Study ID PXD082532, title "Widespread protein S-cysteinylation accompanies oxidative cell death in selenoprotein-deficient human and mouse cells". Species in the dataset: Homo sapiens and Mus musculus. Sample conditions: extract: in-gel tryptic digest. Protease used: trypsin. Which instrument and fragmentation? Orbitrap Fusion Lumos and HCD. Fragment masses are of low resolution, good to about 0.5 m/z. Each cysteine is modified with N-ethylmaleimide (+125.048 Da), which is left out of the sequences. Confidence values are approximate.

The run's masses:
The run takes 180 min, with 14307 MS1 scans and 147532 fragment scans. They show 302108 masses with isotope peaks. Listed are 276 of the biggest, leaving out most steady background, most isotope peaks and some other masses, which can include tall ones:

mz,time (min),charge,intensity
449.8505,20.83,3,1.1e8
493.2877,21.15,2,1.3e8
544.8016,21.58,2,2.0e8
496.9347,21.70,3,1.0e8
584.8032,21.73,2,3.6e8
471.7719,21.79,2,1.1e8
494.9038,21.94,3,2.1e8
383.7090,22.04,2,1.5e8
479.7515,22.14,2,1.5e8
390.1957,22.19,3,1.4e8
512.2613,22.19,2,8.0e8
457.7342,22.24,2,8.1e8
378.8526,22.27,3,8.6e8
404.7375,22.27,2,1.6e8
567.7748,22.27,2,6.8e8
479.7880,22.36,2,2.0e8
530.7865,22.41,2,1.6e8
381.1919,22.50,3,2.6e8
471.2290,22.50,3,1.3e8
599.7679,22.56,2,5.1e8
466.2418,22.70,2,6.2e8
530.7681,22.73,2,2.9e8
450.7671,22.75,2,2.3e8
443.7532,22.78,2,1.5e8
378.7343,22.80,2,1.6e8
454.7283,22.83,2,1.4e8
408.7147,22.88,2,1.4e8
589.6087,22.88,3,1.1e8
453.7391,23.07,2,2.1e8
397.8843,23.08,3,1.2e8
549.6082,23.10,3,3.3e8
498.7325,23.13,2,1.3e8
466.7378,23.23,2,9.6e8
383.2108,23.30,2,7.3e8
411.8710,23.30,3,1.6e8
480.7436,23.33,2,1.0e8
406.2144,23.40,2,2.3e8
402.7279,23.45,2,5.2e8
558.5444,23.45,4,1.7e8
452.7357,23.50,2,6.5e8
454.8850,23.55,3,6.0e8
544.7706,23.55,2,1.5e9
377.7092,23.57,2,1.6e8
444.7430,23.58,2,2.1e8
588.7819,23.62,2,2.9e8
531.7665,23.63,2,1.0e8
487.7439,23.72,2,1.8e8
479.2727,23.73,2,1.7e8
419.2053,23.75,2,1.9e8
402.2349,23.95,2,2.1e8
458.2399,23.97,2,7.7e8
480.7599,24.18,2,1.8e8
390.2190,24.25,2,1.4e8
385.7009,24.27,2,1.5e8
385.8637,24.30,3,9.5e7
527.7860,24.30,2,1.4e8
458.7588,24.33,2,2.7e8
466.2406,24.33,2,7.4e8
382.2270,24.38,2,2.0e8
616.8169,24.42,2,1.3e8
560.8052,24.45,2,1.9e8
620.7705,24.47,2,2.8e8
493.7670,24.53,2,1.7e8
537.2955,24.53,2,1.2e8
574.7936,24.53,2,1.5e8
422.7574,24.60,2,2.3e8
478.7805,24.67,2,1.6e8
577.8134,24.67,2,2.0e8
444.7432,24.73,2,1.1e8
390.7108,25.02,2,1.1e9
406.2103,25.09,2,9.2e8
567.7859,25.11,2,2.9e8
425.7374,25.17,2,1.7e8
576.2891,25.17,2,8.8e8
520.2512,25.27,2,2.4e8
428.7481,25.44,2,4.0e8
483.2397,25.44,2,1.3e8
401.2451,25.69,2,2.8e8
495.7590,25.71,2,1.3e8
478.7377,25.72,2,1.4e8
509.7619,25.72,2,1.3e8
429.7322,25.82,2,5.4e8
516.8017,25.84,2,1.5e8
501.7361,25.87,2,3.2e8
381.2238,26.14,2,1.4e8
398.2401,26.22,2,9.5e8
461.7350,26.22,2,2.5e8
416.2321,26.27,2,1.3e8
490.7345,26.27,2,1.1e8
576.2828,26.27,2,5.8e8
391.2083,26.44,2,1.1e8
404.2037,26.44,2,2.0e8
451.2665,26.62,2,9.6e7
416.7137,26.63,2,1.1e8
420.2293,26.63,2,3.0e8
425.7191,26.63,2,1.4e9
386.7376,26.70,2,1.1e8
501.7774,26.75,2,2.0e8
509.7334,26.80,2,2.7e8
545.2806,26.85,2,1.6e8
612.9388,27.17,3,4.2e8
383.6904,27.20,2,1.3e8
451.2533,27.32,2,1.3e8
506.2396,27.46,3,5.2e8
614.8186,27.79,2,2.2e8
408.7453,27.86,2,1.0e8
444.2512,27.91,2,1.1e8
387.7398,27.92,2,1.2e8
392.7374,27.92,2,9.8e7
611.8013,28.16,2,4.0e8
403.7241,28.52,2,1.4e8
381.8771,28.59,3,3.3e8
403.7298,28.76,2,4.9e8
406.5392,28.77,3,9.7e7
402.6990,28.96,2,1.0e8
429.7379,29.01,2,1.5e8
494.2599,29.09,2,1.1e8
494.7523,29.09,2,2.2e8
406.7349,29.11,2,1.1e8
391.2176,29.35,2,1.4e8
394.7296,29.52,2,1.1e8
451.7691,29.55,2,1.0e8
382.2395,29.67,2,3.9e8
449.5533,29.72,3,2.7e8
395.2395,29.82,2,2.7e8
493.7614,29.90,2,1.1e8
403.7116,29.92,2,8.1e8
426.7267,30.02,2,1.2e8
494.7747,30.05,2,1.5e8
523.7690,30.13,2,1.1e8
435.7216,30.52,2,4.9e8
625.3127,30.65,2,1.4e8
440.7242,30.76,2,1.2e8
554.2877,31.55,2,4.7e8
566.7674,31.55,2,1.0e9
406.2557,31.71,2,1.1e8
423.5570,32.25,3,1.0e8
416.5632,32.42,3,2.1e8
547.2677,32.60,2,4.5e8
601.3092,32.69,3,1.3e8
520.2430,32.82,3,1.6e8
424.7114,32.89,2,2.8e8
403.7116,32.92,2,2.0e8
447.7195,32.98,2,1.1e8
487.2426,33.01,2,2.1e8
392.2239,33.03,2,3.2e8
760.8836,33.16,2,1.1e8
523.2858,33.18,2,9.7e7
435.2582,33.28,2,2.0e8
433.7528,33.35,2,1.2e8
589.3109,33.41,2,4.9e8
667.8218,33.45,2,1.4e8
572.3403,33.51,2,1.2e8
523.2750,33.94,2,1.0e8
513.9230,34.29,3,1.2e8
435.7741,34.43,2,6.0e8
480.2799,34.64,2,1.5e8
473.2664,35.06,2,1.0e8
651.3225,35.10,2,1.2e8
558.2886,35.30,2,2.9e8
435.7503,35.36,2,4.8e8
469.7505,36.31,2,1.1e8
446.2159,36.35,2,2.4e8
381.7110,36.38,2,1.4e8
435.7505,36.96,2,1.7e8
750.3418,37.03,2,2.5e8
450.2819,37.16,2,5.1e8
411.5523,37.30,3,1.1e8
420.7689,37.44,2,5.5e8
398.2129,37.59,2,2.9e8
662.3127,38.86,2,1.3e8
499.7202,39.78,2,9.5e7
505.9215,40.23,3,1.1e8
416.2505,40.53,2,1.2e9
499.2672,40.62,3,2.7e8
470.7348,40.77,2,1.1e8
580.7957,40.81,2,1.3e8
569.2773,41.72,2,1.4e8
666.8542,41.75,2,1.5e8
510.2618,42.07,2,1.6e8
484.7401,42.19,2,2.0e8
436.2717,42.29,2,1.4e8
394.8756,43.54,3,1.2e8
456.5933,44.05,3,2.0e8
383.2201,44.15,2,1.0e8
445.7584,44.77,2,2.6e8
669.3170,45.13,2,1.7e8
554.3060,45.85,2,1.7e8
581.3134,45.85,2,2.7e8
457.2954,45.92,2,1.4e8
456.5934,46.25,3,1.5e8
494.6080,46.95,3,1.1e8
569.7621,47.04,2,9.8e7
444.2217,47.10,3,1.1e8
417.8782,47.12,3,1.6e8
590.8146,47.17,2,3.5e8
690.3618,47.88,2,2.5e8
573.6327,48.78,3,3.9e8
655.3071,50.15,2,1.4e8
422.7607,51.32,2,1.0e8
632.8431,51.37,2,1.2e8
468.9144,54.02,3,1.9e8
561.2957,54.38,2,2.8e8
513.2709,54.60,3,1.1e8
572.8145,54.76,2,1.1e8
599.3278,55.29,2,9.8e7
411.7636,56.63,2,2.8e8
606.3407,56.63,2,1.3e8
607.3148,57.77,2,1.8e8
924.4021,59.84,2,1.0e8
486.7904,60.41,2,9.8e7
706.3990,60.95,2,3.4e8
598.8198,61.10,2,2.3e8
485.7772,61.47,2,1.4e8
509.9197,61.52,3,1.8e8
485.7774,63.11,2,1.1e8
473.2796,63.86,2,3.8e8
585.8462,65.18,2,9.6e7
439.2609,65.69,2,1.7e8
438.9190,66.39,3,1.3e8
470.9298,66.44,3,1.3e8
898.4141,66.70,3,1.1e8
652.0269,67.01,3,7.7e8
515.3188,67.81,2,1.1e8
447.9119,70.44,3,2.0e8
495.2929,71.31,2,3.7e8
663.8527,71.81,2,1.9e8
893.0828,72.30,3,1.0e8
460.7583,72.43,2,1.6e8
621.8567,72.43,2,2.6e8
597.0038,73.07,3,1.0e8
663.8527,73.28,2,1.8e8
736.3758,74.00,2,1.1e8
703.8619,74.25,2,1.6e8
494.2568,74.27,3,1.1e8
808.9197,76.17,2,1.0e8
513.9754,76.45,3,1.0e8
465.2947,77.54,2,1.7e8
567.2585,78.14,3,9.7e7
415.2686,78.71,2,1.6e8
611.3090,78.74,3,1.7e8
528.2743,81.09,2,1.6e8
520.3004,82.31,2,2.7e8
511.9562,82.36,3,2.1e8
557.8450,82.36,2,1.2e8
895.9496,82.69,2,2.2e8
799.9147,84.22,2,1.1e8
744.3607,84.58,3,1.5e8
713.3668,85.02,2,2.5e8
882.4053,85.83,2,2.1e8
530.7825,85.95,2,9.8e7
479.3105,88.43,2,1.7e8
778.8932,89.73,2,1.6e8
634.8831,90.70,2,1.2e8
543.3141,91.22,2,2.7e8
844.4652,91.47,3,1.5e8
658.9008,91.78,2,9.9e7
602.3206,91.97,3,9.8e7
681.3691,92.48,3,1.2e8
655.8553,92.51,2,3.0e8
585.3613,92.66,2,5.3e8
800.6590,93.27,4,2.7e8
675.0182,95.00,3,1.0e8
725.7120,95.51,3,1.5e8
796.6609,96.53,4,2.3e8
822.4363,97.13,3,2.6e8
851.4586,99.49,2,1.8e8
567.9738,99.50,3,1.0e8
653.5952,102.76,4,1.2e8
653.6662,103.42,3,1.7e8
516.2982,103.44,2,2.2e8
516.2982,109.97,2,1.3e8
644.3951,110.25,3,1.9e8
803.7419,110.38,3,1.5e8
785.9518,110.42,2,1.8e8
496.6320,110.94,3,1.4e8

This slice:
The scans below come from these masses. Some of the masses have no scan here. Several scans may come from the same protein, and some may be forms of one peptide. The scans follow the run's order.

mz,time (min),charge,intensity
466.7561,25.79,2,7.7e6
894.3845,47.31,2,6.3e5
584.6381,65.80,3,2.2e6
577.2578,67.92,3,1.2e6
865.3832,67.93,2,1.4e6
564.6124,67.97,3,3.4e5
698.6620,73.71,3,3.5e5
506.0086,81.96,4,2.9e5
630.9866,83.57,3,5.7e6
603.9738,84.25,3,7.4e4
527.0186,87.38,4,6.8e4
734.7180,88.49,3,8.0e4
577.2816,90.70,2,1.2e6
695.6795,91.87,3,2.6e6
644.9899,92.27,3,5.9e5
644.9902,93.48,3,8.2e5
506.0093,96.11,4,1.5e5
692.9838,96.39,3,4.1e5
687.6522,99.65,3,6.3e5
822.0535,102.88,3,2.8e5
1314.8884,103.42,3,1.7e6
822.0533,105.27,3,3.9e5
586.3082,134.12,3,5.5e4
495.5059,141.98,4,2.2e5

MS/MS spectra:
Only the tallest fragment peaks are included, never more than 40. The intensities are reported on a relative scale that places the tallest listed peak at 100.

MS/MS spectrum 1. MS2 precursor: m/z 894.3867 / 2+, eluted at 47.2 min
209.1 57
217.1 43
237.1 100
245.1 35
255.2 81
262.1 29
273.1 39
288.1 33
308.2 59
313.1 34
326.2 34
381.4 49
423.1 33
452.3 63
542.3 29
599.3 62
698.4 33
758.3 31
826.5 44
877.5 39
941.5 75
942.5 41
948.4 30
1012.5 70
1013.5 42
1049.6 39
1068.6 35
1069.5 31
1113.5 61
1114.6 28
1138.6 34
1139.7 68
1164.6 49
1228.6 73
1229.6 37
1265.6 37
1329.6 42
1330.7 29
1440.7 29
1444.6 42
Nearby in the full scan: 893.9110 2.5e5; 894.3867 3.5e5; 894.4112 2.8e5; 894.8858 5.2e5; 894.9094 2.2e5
Fragment annotation: 381.4 y3 +SFK, 452.3 y4 +A, 599.3 y5 +M[Oxidation], 698.4 y6 +V, 826.5 y7 +Q, 941.5 y8 +D, 1012.5 y9 +A, 1113.5 y10 +T, 1228.6 y11 +D, 1329.6 y12 +T, 1444.6 y13 +D, 273.1 b2 +[Acetyl]-ET, 255.2 b2-H2O, 326.2 b3-H2O, 542.3 b5-H2O, 245.1 a2, 758.3 b7-H2O or y14++, 942.5 y8 iso1, 1013.5 y9 iso1, 1114.6 y10 iso1, 1229.6 y11 iso1, 1330.7 y12 iso1
Possible peptides:
- [Acetyl]-ETADTDTADQVM[Oxidation]ASFK	weak

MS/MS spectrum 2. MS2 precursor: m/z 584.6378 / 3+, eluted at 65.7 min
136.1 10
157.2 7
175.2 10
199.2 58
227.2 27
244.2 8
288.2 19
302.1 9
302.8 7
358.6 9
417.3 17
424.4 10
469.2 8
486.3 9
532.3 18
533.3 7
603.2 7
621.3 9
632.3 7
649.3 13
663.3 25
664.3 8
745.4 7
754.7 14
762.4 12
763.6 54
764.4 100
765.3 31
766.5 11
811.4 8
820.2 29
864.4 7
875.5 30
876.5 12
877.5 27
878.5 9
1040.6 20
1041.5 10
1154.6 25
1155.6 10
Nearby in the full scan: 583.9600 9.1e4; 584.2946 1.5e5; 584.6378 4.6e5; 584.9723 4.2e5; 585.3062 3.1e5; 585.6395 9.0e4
Fragment annotation: 175.2 y1 +R, 288.2 y2 +L, 417.3 y3 +E, 532.3 y4 +D, 663.3 y5 +M, 764.4 y6 +T, 877.5 y7 +I, 1040.6 y8 +Y, 1154.6 y9 +N, 763.6 y13++, 820.2 y14++ +L, 227.2 b2 +IL, 875.5 b8, 157.2 y1-H2O, 199.2 a2, 136.1 immonium Y, 533.3 y4 iso1, 664.3 y5 iso1, 765.3 y6 iso1, 876.5 b8 iso1, 878.5 y7 iso1, 1041.5 y8 iso1, 1155.6 y9 iso1
Possible peptides:
- ILAGDKNYITMDELR	very strong

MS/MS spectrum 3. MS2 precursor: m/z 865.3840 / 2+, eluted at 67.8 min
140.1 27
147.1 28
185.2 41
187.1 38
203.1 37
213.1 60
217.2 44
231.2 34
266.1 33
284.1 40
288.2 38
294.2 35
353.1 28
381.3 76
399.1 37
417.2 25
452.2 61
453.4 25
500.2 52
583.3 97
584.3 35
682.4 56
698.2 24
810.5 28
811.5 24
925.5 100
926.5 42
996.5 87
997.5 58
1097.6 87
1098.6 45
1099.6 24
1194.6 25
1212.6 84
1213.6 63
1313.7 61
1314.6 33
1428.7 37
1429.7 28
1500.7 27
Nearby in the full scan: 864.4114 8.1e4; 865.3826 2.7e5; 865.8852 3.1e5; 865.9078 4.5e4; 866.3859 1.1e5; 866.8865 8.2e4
Fragment annotation: 147.1 y1 +K, 294.2 y2 +F, 381.3 y3 +S, 452.2 y4 +A, 583.3 y5 +M, 682.4 y6 +V, 810.5 y7 +Q, 925.5 y8 +D, 996.5 y9 +A, 1097.6 y10 +T, 1212.6 y11 +D, 1313.7 y12 +T, 1428.7 y13 +D, 231.2 b2 +ET, 417.2 b4 +AD, 1194.6 y11-H2O, 213.1 b2-H2O, 284.1 b3-H2O, 399.1 b4-H2O, 500.2 b5-H2O, 203.1 a2, 453.4 y4 iso1, 584.3 y5 iso1, 926.5 y8 iso1, 997.5 y9 iso1, 1098.6 y10 iso1, 1213.6 y11 iso1, 1314.6 y12 iso1, 1429.7 y13 iso1
Possible peptides:
- ETADTDTADQVMASFK	very strong

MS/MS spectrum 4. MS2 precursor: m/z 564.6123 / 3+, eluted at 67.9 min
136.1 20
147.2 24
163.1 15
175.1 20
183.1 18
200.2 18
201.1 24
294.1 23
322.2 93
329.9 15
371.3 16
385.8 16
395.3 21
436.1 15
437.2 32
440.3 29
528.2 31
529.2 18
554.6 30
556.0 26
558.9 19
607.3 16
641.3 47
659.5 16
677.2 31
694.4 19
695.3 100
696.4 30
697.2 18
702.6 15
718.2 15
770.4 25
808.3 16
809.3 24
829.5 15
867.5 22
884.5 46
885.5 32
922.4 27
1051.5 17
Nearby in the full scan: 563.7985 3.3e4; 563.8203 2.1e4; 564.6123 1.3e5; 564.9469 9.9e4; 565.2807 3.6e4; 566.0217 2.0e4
Fragment annotation: 175.1 y1 +R, 322.2 y2 +F, 437.2 y3 +D, 695.3 y5 +EE, 808.3 y6 +I, 922.4 y7 +N, 1051.5 y8 +E, 528.2 b5, 641.3 b6 +I, 770.4 b7 +E, 385.8 b7++, 884.5 b8 +N, 558.9 precursor-H2O+++, 696.4 y5 iso1, 885.5 b8 iso1
Possible peptides:
- [Acetyl]-KAGTQIENIEEDFR	weak

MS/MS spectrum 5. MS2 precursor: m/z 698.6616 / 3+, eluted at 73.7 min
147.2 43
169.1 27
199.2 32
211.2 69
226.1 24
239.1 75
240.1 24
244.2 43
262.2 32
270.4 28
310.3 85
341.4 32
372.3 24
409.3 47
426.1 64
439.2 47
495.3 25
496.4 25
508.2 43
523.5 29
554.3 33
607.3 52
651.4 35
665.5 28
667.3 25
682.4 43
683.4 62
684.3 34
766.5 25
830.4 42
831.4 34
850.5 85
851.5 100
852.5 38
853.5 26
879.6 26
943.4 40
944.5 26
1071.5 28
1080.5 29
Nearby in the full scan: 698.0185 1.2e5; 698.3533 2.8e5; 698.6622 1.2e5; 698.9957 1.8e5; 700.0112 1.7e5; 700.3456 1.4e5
Fragment annotation: 147.2 y1 +K, 439.2 y3 +YE, 554.3 y4 +D, 683.4 y5 +E, 830.4 y6 +M[Oxidation], 943.4 y7 +L, 1071.5 y8 +Q, 239.1 b2 +[Delta:H(2)C(2)]-VL, 310.3 b3 +A, 409.3 b4 +V, 523.5 b5 +N, 651.4 b6 +Q, 211.2 a2, 495.3 a5, 684.3 y5 iso1, 944.5 y7 iso1
Possible peptides:
- [Delta:H(2)C(2)]-VLAVNQENEQLM[Oxidation]EDYEK	strong

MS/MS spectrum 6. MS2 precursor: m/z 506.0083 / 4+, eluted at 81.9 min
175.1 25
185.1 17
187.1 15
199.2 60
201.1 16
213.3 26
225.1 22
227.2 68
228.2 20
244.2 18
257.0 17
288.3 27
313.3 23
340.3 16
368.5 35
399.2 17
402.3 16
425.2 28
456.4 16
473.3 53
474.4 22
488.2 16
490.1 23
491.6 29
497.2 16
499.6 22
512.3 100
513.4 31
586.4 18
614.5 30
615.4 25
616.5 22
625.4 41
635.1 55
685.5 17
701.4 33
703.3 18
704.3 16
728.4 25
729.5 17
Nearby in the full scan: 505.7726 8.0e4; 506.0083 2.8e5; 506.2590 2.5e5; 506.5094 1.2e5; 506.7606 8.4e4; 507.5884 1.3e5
Fragment annotation: 175.1 y1 +R, 288.3 y2 +L, 425.2 y3 +H, 213.3 y3++, 512.3 y4 +S, 625.4 y5 +L, 313.3 y5++, 499.6 y8++ +EDQ, 227.2 b2 +[Delta:H(2)C(2)]-IS, 340.3 b3 +I, 456.4 b8++, 199.2 a2, 635.1 y11++ or b11++, 513.4 y4 iso1
Possible peptides:
- [Delta:H(2)C(2)]-ISIEM[Oxidation]HGTLEDQLSHLR	moderate

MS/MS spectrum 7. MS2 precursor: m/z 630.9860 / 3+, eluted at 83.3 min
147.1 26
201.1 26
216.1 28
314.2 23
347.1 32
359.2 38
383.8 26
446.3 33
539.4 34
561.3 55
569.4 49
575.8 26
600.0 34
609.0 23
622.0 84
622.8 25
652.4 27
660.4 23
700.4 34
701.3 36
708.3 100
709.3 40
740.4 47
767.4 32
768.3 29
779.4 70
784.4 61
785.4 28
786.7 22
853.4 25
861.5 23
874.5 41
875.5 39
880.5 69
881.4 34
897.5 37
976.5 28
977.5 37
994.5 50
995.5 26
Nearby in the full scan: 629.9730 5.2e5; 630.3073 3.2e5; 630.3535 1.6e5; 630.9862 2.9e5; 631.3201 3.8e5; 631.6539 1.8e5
Fragment annotation: 147.1 y1 +K, 347.1 y3 +AE, 446.3 y4 +V, 561.3 y5 +D, 708.3 y6 +F, 779.4 y7 +A, 880.5 y8 +T, 994.5 y9 +N, 359.2 b3 +KDD, 569.4 b5 +PL, 784.4 b7 +TN, 897.5 b8 +L, 976.5 y9-H2O, 652.4 b6-H2O, 383.8 b7-H2O++, 216.1 a2, 709.3 y6 iso1, 785.4 b7 iso1, 881.4 y8 iso1, 995.5 y9 iso1
Possible peptides:
- KDDPLTNLNTAFDVAEK	very strong

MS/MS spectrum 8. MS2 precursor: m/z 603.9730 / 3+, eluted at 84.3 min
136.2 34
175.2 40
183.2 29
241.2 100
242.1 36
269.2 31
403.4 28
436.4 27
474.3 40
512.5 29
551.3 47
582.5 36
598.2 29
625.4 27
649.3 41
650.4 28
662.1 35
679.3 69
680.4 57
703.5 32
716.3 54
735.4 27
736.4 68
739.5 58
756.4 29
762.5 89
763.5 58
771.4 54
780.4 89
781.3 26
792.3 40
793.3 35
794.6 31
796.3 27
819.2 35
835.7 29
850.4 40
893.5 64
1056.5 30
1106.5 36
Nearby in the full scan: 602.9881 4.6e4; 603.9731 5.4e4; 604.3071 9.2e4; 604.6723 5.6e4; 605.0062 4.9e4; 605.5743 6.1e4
Fragment annotation: 175.2 y1 +R, 679.3 y5, 780.4 y6 +T, 893.5 y7 +I, 1056.5 y8 +Y, 771.4 y13++, 269.2 b2 +[Acetyl]-IL, 512.5 b5 +AGD, 241.2 a2, 598.2 precursor-H2O+++, 136.2 immonium Y, 781.3 y6 iso1
Possible peptides:
- [Acetyl]-ILAGDKNYITM[Oxidation]DELR	moderate

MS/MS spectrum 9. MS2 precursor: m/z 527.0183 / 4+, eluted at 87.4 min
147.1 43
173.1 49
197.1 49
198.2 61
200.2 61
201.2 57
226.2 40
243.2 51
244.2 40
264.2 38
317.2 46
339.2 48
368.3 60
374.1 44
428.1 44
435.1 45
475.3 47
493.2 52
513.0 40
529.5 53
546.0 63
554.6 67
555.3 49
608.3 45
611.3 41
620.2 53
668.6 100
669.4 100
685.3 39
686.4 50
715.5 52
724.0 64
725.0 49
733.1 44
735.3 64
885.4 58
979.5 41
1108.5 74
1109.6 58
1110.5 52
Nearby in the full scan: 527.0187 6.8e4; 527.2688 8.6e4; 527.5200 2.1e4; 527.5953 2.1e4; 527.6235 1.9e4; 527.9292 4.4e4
Fragment annotation: 147.1 y1 +K, 317.2 y3 +GL, 735.3 y6 +FRD, 979.5 y8 +ED, 1108.5 y9 +E, 611.3 y10++ +I, 668.6 y11++ +N, 733.1 y12++ +E, 1109.6 y9 iso1
Possible peptides:
- [Acetyl]-KAGTQIENIEEDFRDGLK	moderate

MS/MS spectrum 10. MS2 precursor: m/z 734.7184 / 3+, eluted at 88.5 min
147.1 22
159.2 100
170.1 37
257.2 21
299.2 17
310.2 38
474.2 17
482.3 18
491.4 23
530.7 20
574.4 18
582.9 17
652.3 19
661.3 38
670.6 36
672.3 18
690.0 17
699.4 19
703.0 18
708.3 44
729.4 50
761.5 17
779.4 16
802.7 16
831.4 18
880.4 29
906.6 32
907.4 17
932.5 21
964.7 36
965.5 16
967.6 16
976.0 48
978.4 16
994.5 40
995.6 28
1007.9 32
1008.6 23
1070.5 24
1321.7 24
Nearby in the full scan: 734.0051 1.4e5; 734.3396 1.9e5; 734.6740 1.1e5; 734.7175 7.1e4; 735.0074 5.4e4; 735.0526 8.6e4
Fragment annotation: 147.1 y1 +K, 708.3 y6, 779.4 y7 +A, 994.5 y9 +NT, 670.6 b5, 491.4 b8++ +PLT, 761.5 y7-H2O, 652.3 b5-H2O, 880.4 y8 or b7, 995.6 y9 iso1
Possible peptides:
- [Acetyl]-LRKDDPLTNLNTAFDVAEK	very weak

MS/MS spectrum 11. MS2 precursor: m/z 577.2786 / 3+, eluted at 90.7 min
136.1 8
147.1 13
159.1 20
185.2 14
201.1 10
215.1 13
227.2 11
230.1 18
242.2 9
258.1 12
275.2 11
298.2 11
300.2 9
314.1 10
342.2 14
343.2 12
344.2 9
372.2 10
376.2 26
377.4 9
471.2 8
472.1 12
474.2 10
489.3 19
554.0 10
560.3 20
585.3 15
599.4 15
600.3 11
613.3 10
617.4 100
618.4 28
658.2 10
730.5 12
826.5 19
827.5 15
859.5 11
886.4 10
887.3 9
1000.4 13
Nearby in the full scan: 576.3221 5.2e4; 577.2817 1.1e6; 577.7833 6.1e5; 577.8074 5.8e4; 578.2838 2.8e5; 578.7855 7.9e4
Fragment annotation: 147.1 y1 +K, 275.2 y2 +Q, 376.2 y3 +T, 489.3 y4 +L, 560.3 y5 +A, 617.4 y6 +G, 730.5 y7 +L, 342.2 b2 +IC, 585.3 b4 +DQ, 886.4 b6 +WD, 1000.4 b7 +N, 258.1 y2-NH3, 599.4 y6-H2O, 826.5 y8-H2O, 314.1 a2, 471.2 y9-H2O++ or y4-H2O, 159.1 immonium W, 377.4 y3 iso1, 618.4 y6 iso1
Possible peptides:
- ICDQWDNLGALTQK	very strong

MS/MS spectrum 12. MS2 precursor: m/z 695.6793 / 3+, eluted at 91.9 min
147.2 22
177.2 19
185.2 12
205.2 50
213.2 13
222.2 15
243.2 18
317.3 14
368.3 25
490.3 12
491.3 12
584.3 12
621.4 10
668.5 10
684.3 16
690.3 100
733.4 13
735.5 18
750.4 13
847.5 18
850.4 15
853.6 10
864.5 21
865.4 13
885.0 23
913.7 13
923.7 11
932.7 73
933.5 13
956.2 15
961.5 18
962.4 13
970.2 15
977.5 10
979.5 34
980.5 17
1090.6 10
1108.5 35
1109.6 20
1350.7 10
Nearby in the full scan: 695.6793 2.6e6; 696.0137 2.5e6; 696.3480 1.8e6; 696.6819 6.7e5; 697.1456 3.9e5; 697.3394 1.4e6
Fragment annotation: nothing assigned
Possible peptides: unidentified

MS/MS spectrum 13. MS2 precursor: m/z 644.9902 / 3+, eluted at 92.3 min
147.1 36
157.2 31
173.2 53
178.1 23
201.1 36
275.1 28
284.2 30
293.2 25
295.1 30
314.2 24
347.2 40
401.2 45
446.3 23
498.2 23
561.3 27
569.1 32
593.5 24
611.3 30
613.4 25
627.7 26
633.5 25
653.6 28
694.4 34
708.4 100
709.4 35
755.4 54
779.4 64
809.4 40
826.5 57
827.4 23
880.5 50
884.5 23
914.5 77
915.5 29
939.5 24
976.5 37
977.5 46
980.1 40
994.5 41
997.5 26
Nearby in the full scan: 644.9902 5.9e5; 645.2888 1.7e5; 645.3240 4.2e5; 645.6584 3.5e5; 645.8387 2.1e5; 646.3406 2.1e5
Relative to scan 7, this peptide measures about 42.01 Da heavier. Recurring here: that scan's y1, y3, y4, y5, y6, y7, y8 and y9. Shifted by that mass: scan 7's b3 to 401.2, b7 to 826.5, b8 to 939.5.
Fragment annotation: 147.1 y1 +K, 347.2 y3 +AE, 446.3 y4 +V, 561.3 y5 +D, 708.4 y6 +F, 779.4 y7 +A, 880.5 y8 +T, 994.5 y9 +N, 401.2 b3 +[Acetyl]-KDD, 201.1 b3++, 498.2 b4 +P, 826.5 b7 +LTN, 939.5 b8 +L, 613.4 b11++ +NTA, 694.4 b6-H2O, 809.4 b7-NH3, 611.3 b5 or y11++, 709.4 y6 iso1, 827.4 b7 iso1
Possible peptides:
- [Acetyl]-KDDPLTNLNTAFDVAEK	strong

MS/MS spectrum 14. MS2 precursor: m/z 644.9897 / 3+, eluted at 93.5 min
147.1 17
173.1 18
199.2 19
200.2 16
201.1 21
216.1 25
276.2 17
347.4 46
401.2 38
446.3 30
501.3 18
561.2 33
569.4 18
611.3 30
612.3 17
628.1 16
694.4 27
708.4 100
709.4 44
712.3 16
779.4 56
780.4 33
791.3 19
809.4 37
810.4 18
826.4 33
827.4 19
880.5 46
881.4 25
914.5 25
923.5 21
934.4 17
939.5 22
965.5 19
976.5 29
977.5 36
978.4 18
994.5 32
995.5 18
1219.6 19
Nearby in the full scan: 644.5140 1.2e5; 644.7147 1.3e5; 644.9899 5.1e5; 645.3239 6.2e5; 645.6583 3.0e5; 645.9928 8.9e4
Same precursor as scan 13. Recurring here: that scan's y1, y3, y4, y5, y6, y7, y8 and y9.
Fragment annotation: 147.1 y1 +K, 276.2 y2 +E, 347.4 y3 +A, 446.3 y4 +V, 561.2 y5 +D, 708.4 y6 +F, 779.4 y7 +A, 880.5 y8 +T, 994.5 y9 +N, 401.2 b3 +[Acetyl]-KDD, 201.1 b3++, 712.3 b6 +PLT, 826.4 b7 +N, 939.5 b8 +L, 976.5 y9-H2O, 694.4 b6-H2O, 809.4 b7-NH3, 611.3 b5 or y11++, 709.4 y6 iso1, 780.4 y7 iso1, 810.4 b7-NH3 iso1, 827.4 b7 iso1, 881.4 y8 iso1, 995.5 y9 iso1
Possible peptides:
- [Acetyl]-KDDPLTNLNTAFDVAEK	strong

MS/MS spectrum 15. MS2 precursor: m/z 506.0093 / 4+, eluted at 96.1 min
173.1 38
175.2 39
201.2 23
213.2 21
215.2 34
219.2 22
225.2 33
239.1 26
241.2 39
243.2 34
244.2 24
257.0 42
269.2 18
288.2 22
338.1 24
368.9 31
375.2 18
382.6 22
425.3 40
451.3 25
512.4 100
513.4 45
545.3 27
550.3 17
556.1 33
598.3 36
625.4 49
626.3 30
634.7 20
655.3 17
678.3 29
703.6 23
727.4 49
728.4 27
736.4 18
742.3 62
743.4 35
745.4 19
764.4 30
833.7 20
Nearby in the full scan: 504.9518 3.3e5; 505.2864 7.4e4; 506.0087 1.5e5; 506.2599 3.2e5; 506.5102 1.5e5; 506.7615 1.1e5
Fragment annotation: 175.2 y1 +R, 288.2 y2 +L, 425.3 y3 +H, 213.2 y3++, 512.4 y4 +S, 625.4 y5 +L, 703.6 y12++, 833.7 y14++ +EM, 243.2 b2 +[Acetyl]-IS, 225.2 b2-H2O, 598.3 b5-H2O, 215.2 a2, 556.1 y9++ or y14+++, 634.7 y11++ or b11++, 736.4 y6-NH3 or b6-NH3, 513.4 y4 iso1
Possible peptides:
- [Acetyl]-ISIEMHGTLEDQLSHLR	moderate

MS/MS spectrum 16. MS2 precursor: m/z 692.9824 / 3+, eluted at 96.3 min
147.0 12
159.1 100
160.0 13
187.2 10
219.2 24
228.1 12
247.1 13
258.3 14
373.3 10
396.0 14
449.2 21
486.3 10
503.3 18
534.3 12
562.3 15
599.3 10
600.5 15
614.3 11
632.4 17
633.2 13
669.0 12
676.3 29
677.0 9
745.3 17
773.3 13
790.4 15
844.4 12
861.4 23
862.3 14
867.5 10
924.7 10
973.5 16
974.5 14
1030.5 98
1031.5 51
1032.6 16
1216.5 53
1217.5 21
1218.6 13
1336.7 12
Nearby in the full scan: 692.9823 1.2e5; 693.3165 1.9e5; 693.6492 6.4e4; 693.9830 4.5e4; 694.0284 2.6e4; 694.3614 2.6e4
Fragment annotation: 147.0 y1 +K, 503.3 y4 +QVE, 632.4 y5 +E, 745.3 y6 +L, 373.3 y6++, 973.5 y7 +C, 1030.5 y8 +G, 1216.5 y9 +W, 247.1 b2 +M[Oxidation]V, 449.2 b4 +SD, 562.3 b5 +I, 676.3 b6 +N, 790.4 b7 +N, 861.4 b8 +A, 486.3 y4-NH3, 614.3 y5-H2O, 773.3 b7-NH3, 844.4 b8-NH3, 219.2 a2, 159.1 immonium W, 862.3 b8 iso1, 1031.5 y8 iso1, 1217.5 y9 iso1
Possible peptides:
- M[Oxidation]VSDINNAWGCLEQVEK	very strong

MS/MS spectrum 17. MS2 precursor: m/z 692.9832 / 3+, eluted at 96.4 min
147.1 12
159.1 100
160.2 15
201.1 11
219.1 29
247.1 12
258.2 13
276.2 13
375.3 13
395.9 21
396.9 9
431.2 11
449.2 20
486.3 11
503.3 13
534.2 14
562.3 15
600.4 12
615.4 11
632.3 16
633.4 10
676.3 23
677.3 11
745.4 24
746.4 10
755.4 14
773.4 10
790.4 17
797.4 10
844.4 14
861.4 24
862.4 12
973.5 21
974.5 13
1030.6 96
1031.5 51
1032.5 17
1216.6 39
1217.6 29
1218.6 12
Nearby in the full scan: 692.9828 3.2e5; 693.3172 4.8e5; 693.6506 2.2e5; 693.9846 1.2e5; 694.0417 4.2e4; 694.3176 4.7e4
Same precursor as scan 16 and at about the same time. The peaks in common include that scan's b8, y1, y4, y5, y6, y7, y8 and y9.
Fragment annotation: 147.1 y1 +K, 276.2 y2 +E, 375.3 y3 +V, 503.3 y4 +Q, 632.3 y5 +E, 745.4 y6 +L, 973.5 y7 +C, 1030.6 y8 +G, 1216.6 y9 +W, 247.1 b2 +M[Oxidation]V, 449.2 b4 +SD, 562.3 b5 +I, 676.3 b6 +N, 790.4 b7 +N, 395.9 b7++, 861.4 b8 +A, 258.2 y2-H2O, 486.3 y4-NH3, 615.4 y5-NH3, 773.4 b7-NH3, 844.4 b8-NH3, 219.1 a2, 534.2 a5, 431.2 b8++ or b4-H2O, 159.1 immonium W, 677.3 b6 iso1, 746.4 y6 iso1, 862.4 b8 iso1, 974.5 y7 iso1, 1031.5 y8 iso1, 1217.6 y9 iso1
Possible peptides:
- M[Oxidation]VSDINNAWGCLEQVEK	very strong

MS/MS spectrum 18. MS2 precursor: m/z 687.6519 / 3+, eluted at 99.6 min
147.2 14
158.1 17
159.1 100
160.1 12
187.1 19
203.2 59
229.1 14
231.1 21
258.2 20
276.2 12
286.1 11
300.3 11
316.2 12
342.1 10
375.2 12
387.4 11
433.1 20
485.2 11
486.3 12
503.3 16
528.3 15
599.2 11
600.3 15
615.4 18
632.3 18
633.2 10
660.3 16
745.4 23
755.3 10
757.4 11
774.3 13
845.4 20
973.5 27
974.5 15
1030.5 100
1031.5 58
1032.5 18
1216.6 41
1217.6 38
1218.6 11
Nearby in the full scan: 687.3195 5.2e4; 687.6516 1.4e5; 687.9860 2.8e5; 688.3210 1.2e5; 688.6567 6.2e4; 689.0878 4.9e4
Against scan 16, this peptide measures about 15.99 Da lighter. Recurring here: that scan's y1, y4, y5, y6, y7, y8 and y9. Shifted by that mass: that scan's b2 to 231.1, b4 to 433.1, b6 to 660.3, b7 to 774.3, b8 to 845.4.
Fragment annotation: 147.2 y1 +K, 276.2 y2 +E, 375.2 y3 +V, 503.3 y4 +Q, 632.3 y5 +E, 745.4 y6 +L, 973.5 y7 +C, 1030.5 y8 +G, 1216.6 y9 +W, 231.1 b2 +MV, 433.1 b4 +SD, 660.3 b6 +IN, 774.3 b7 +N, 845.4 b8 +A, 258.2 y2-H2O, 485.2 y4-H2O, 486.3 y4-NH3, 615.4 y5-NH3, 528.3 b5-H2O, 757.4 b7-NH3, 203.2 a2, 159.1 immonium W, 974.5 y7 iso1, 1217.6 y9 iso1
Possible peptides:
- MVSDINNAWGCLEQVEK	very strong

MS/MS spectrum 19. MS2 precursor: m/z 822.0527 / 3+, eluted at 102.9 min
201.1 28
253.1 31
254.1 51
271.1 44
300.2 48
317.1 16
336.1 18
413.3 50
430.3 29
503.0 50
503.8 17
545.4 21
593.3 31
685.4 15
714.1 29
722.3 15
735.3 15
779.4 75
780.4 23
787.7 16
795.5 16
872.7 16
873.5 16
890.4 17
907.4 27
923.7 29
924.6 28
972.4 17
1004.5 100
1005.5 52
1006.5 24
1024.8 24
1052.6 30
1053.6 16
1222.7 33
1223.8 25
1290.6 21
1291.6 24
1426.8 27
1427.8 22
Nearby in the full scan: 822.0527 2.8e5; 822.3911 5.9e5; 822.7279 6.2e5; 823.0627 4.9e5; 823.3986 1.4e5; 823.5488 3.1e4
Fragment annotation: 593.3 y5, 722.3 y6 +E, 779.4 y7 +G, 907.4 y8 +Q, 1004.5 y9 +P, 503.0 y9++, 1290.6 y12 +GND, 300.2 b2 +AC, 413.3 b3 +L, 972.4 b18++, 890.4 y8-NH3, 780.4 y7 iso1, 1005.5 y9 iso1
Possible peptides:
- ACLISLGYDIGNDPQGEAEFAR	strong

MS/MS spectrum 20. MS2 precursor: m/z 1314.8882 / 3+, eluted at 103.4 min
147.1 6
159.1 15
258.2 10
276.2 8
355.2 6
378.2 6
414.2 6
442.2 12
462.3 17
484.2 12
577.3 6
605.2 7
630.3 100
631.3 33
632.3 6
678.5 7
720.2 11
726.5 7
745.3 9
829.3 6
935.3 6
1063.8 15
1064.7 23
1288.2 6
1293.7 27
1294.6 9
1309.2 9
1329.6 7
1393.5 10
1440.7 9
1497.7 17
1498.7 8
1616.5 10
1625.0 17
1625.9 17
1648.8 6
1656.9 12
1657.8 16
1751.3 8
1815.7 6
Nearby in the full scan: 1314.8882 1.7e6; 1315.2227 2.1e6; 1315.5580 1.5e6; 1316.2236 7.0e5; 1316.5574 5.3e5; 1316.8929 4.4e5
Fragment annotation: 147.1 y1 +K, 276.2 y2 +E, 462.3 y3 +W, 630.3 y5 +PA, 745.3 y6 +D, 678.5 y11++, 1656.9 y13 +WD, 829.3 y13++, 1063.8 y17++, 258.2 y2-H2O, 1309.2 precursor-H2O+++, 159.1 immonium W, 631.3 y5 iso1
Possible peptides:
- [Carbamyl]-M[Oxidation]DHYDSQQTNDYMQPEEDWDRDLLLDPAWEK	very weak
- [Carbamyl]-MDHYDSQQTNDYM[Oxidation]QPEEDWDRDLLLDPAWEK	very weak

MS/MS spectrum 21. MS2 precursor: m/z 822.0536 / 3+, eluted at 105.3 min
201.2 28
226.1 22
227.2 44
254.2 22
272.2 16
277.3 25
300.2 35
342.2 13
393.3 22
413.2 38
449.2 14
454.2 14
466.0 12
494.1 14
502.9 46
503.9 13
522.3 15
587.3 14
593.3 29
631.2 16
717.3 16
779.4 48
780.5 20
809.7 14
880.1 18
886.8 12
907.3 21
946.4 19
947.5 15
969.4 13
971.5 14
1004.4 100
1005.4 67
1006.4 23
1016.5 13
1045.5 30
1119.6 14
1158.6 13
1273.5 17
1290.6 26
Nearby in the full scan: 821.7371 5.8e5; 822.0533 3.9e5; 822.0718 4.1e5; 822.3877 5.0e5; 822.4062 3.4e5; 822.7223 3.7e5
The same precursor as scan 19, but 2 min later. Recurring here: that scan's b2, b3, y5, y9, y9++ and y12.
Fragment annotation: 393.3 y3 +FAR, 522.3 y4 +E, 593.3 y5 +A, 454.2 y8++ +QGE, 1004.4 y9 +P, 502.9 y9++, 1119.6 y10 +D, 1290.6 y12 +GN, 300.2 b2 +AC, 413.2 b3 +L, 946.4 b8, 272.2 a2, 779.4 y7 or b14++, 947.5 b8 iso1, 1005.4 y9 iso1
Possible peptides:
- ACLISLGYDIGNDPQGEAEFAR	very strong

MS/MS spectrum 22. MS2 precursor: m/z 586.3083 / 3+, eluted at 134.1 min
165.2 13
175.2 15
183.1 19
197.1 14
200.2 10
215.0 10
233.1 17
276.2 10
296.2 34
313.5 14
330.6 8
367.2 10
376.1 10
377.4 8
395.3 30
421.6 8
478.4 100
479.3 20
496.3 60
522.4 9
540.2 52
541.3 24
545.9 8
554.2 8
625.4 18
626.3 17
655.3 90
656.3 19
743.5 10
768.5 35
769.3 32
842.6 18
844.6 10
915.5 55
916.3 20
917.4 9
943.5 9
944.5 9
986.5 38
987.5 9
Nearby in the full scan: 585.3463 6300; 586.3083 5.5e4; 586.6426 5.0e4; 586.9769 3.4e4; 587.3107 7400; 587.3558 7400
Fragment annotation: 175.2 y1 +R, 540.2 y4 +FMS, 655.3 y5 +D, 768.5 y6 +I, 915.5 y7 +F, 986.5 y8 +A, 197.1 b2 +[Delta:H(2)C(2)]-LG, 296.2 b3 +V, 395.3 b4 +V, 496.3 b5 +T, 842.6 b8 +FQA, 478.4 b5-H2O, 625.4 b6-H2O, 377.4 b7-H2O++ or b4-H2O, 479.3 b5-H2O iso1, 541.3 y4 iso1, 656.3 y5 iso1, 916.3 y7 iso1, 987.5 y8 iso1
Possible peptides:
- [Delta:H(2)C(2)]-LGVVTFQAFIDFMSR	strong

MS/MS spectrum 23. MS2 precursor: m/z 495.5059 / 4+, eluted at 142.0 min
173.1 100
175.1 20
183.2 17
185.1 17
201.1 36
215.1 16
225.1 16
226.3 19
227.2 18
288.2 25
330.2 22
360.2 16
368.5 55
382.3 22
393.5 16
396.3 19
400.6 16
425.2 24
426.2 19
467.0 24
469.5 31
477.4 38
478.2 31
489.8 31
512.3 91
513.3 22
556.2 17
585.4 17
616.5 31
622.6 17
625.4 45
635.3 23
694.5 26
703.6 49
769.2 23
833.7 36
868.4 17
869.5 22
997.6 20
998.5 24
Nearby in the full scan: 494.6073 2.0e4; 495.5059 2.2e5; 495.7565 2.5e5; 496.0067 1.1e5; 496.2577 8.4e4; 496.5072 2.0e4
Fragment annotation: 175.1 y1 +R, 288.2 y2 +L, 425.2 y3 +H, 512.3 y4 +S, 625.4 y5 +L, 868.4 y7 +DQ, 997.6 y8 +E, 703.6 y12++, 469.5 y12+++, 833.7 y14++ +EM, 201.1 b2 +IS, 869.5 b8, 694.5 y12-H2O++, 183.2 b2-H2O, 173.1 a2, 769.2 y13++ or b14-H2O++, 513.3 y4 iso1
Possible peptides:
- ISIEMHGTLEDQLSHLR	very strong

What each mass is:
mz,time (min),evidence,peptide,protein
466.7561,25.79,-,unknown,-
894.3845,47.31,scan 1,[Acetyl]-ETADTDTADQVM[Oxidation]ASFK (uncertain),"ACTN1, if the peptide is right"
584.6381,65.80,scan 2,ILAGDKNYITMDELR,ACTN1
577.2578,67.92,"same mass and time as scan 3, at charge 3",ETADTDTADQVMASFK,ACTN1
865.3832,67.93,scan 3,ETADTDTADQVMASFK,ACTN1
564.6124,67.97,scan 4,[Acetyl]-KAGTQIENIEEDFR (only a guess),"ACTN1 (or a close relative), if the peptide is right"
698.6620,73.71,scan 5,[Delta:H(2)C(2)]-VLAVNQENEQLM[Oxidation]EDYEK,ACTN1
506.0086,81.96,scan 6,[Delta:H(2)C(2)]-ISIEM[Oxidation]HGTLEDQLSHLR (uncertain),"ACTN1, if the peptide is right"
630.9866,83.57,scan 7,KDDPLTNLNTAFDVAEK,ACTN1
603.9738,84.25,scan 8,[Acetyl]-ILAGDKNYITM[Oxidation]DELR (uncertain),"ACTN1, if the peptide is right"
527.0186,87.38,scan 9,[Acetyl]-KAGTQIENIEEDFRDGLK (uncertain),"ACTN1, if the peptide is right"
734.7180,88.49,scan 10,[Acetyl]-LRKDDPLTNLNTAFDVAEK (only a guess),"ACTN1, if the peptide is right"
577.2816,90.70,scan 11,ICDQWDNLGALTQK,ACTN1
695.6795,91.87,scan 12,unknown,-
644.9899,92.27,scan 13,[Acetyl]-KDDPLTNLNTAFDVAEK,ACTN1
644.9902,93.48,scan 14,[Acetyl]-KDDPLTNLNTAFDVAEK,ACTN1
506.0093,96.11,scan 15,[Acetyl]-ISIEMHGTLEDQLSHLR (uncertain),"ACTN1, if the peptide is right"
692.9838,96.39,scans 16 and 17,M[Oxidation]VSDINNAWGCLEQVEK,ACTN1
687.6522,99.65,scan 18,MVSDINNAWGCLEQVEK,ACTN1
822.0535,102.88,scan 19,ACLISLGYDIGNDPQGEAEFAR,ACTN1
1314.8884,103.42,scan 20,[Carbamyl]-M[Oxidation]DHYDSQQTNDYMQPEEDWDRDLLLDPAWEK (only a guess),"ACTN1, if the peptide is right"
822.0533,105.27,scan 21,ACLISLGYDIGNDPQGEAEFAR,ACTN1
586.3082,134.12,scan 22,[Delta:H(2)C(2)]-LGVVTFQAFIDFMSR,ACTN1
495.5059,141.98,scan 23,ISIEMHGTLEDQLSHLR,ACTN1

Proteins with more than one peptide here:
- Scans 2, 3, 5, 7, 11, 13, 14, 16, 17, 18, 19, 21, 22 and 23: 9 peptides of Alpha-actinin-1 (ACTN1, P12814, Homo sapiens). These scans cover residues 198-214, 265-281, 360-376, 479-492, 656-672, 773-794 and 804-849 of its 892 residues. Scans 1, 4, 6, 8, 9, 10, 15 and 20 may belong here too.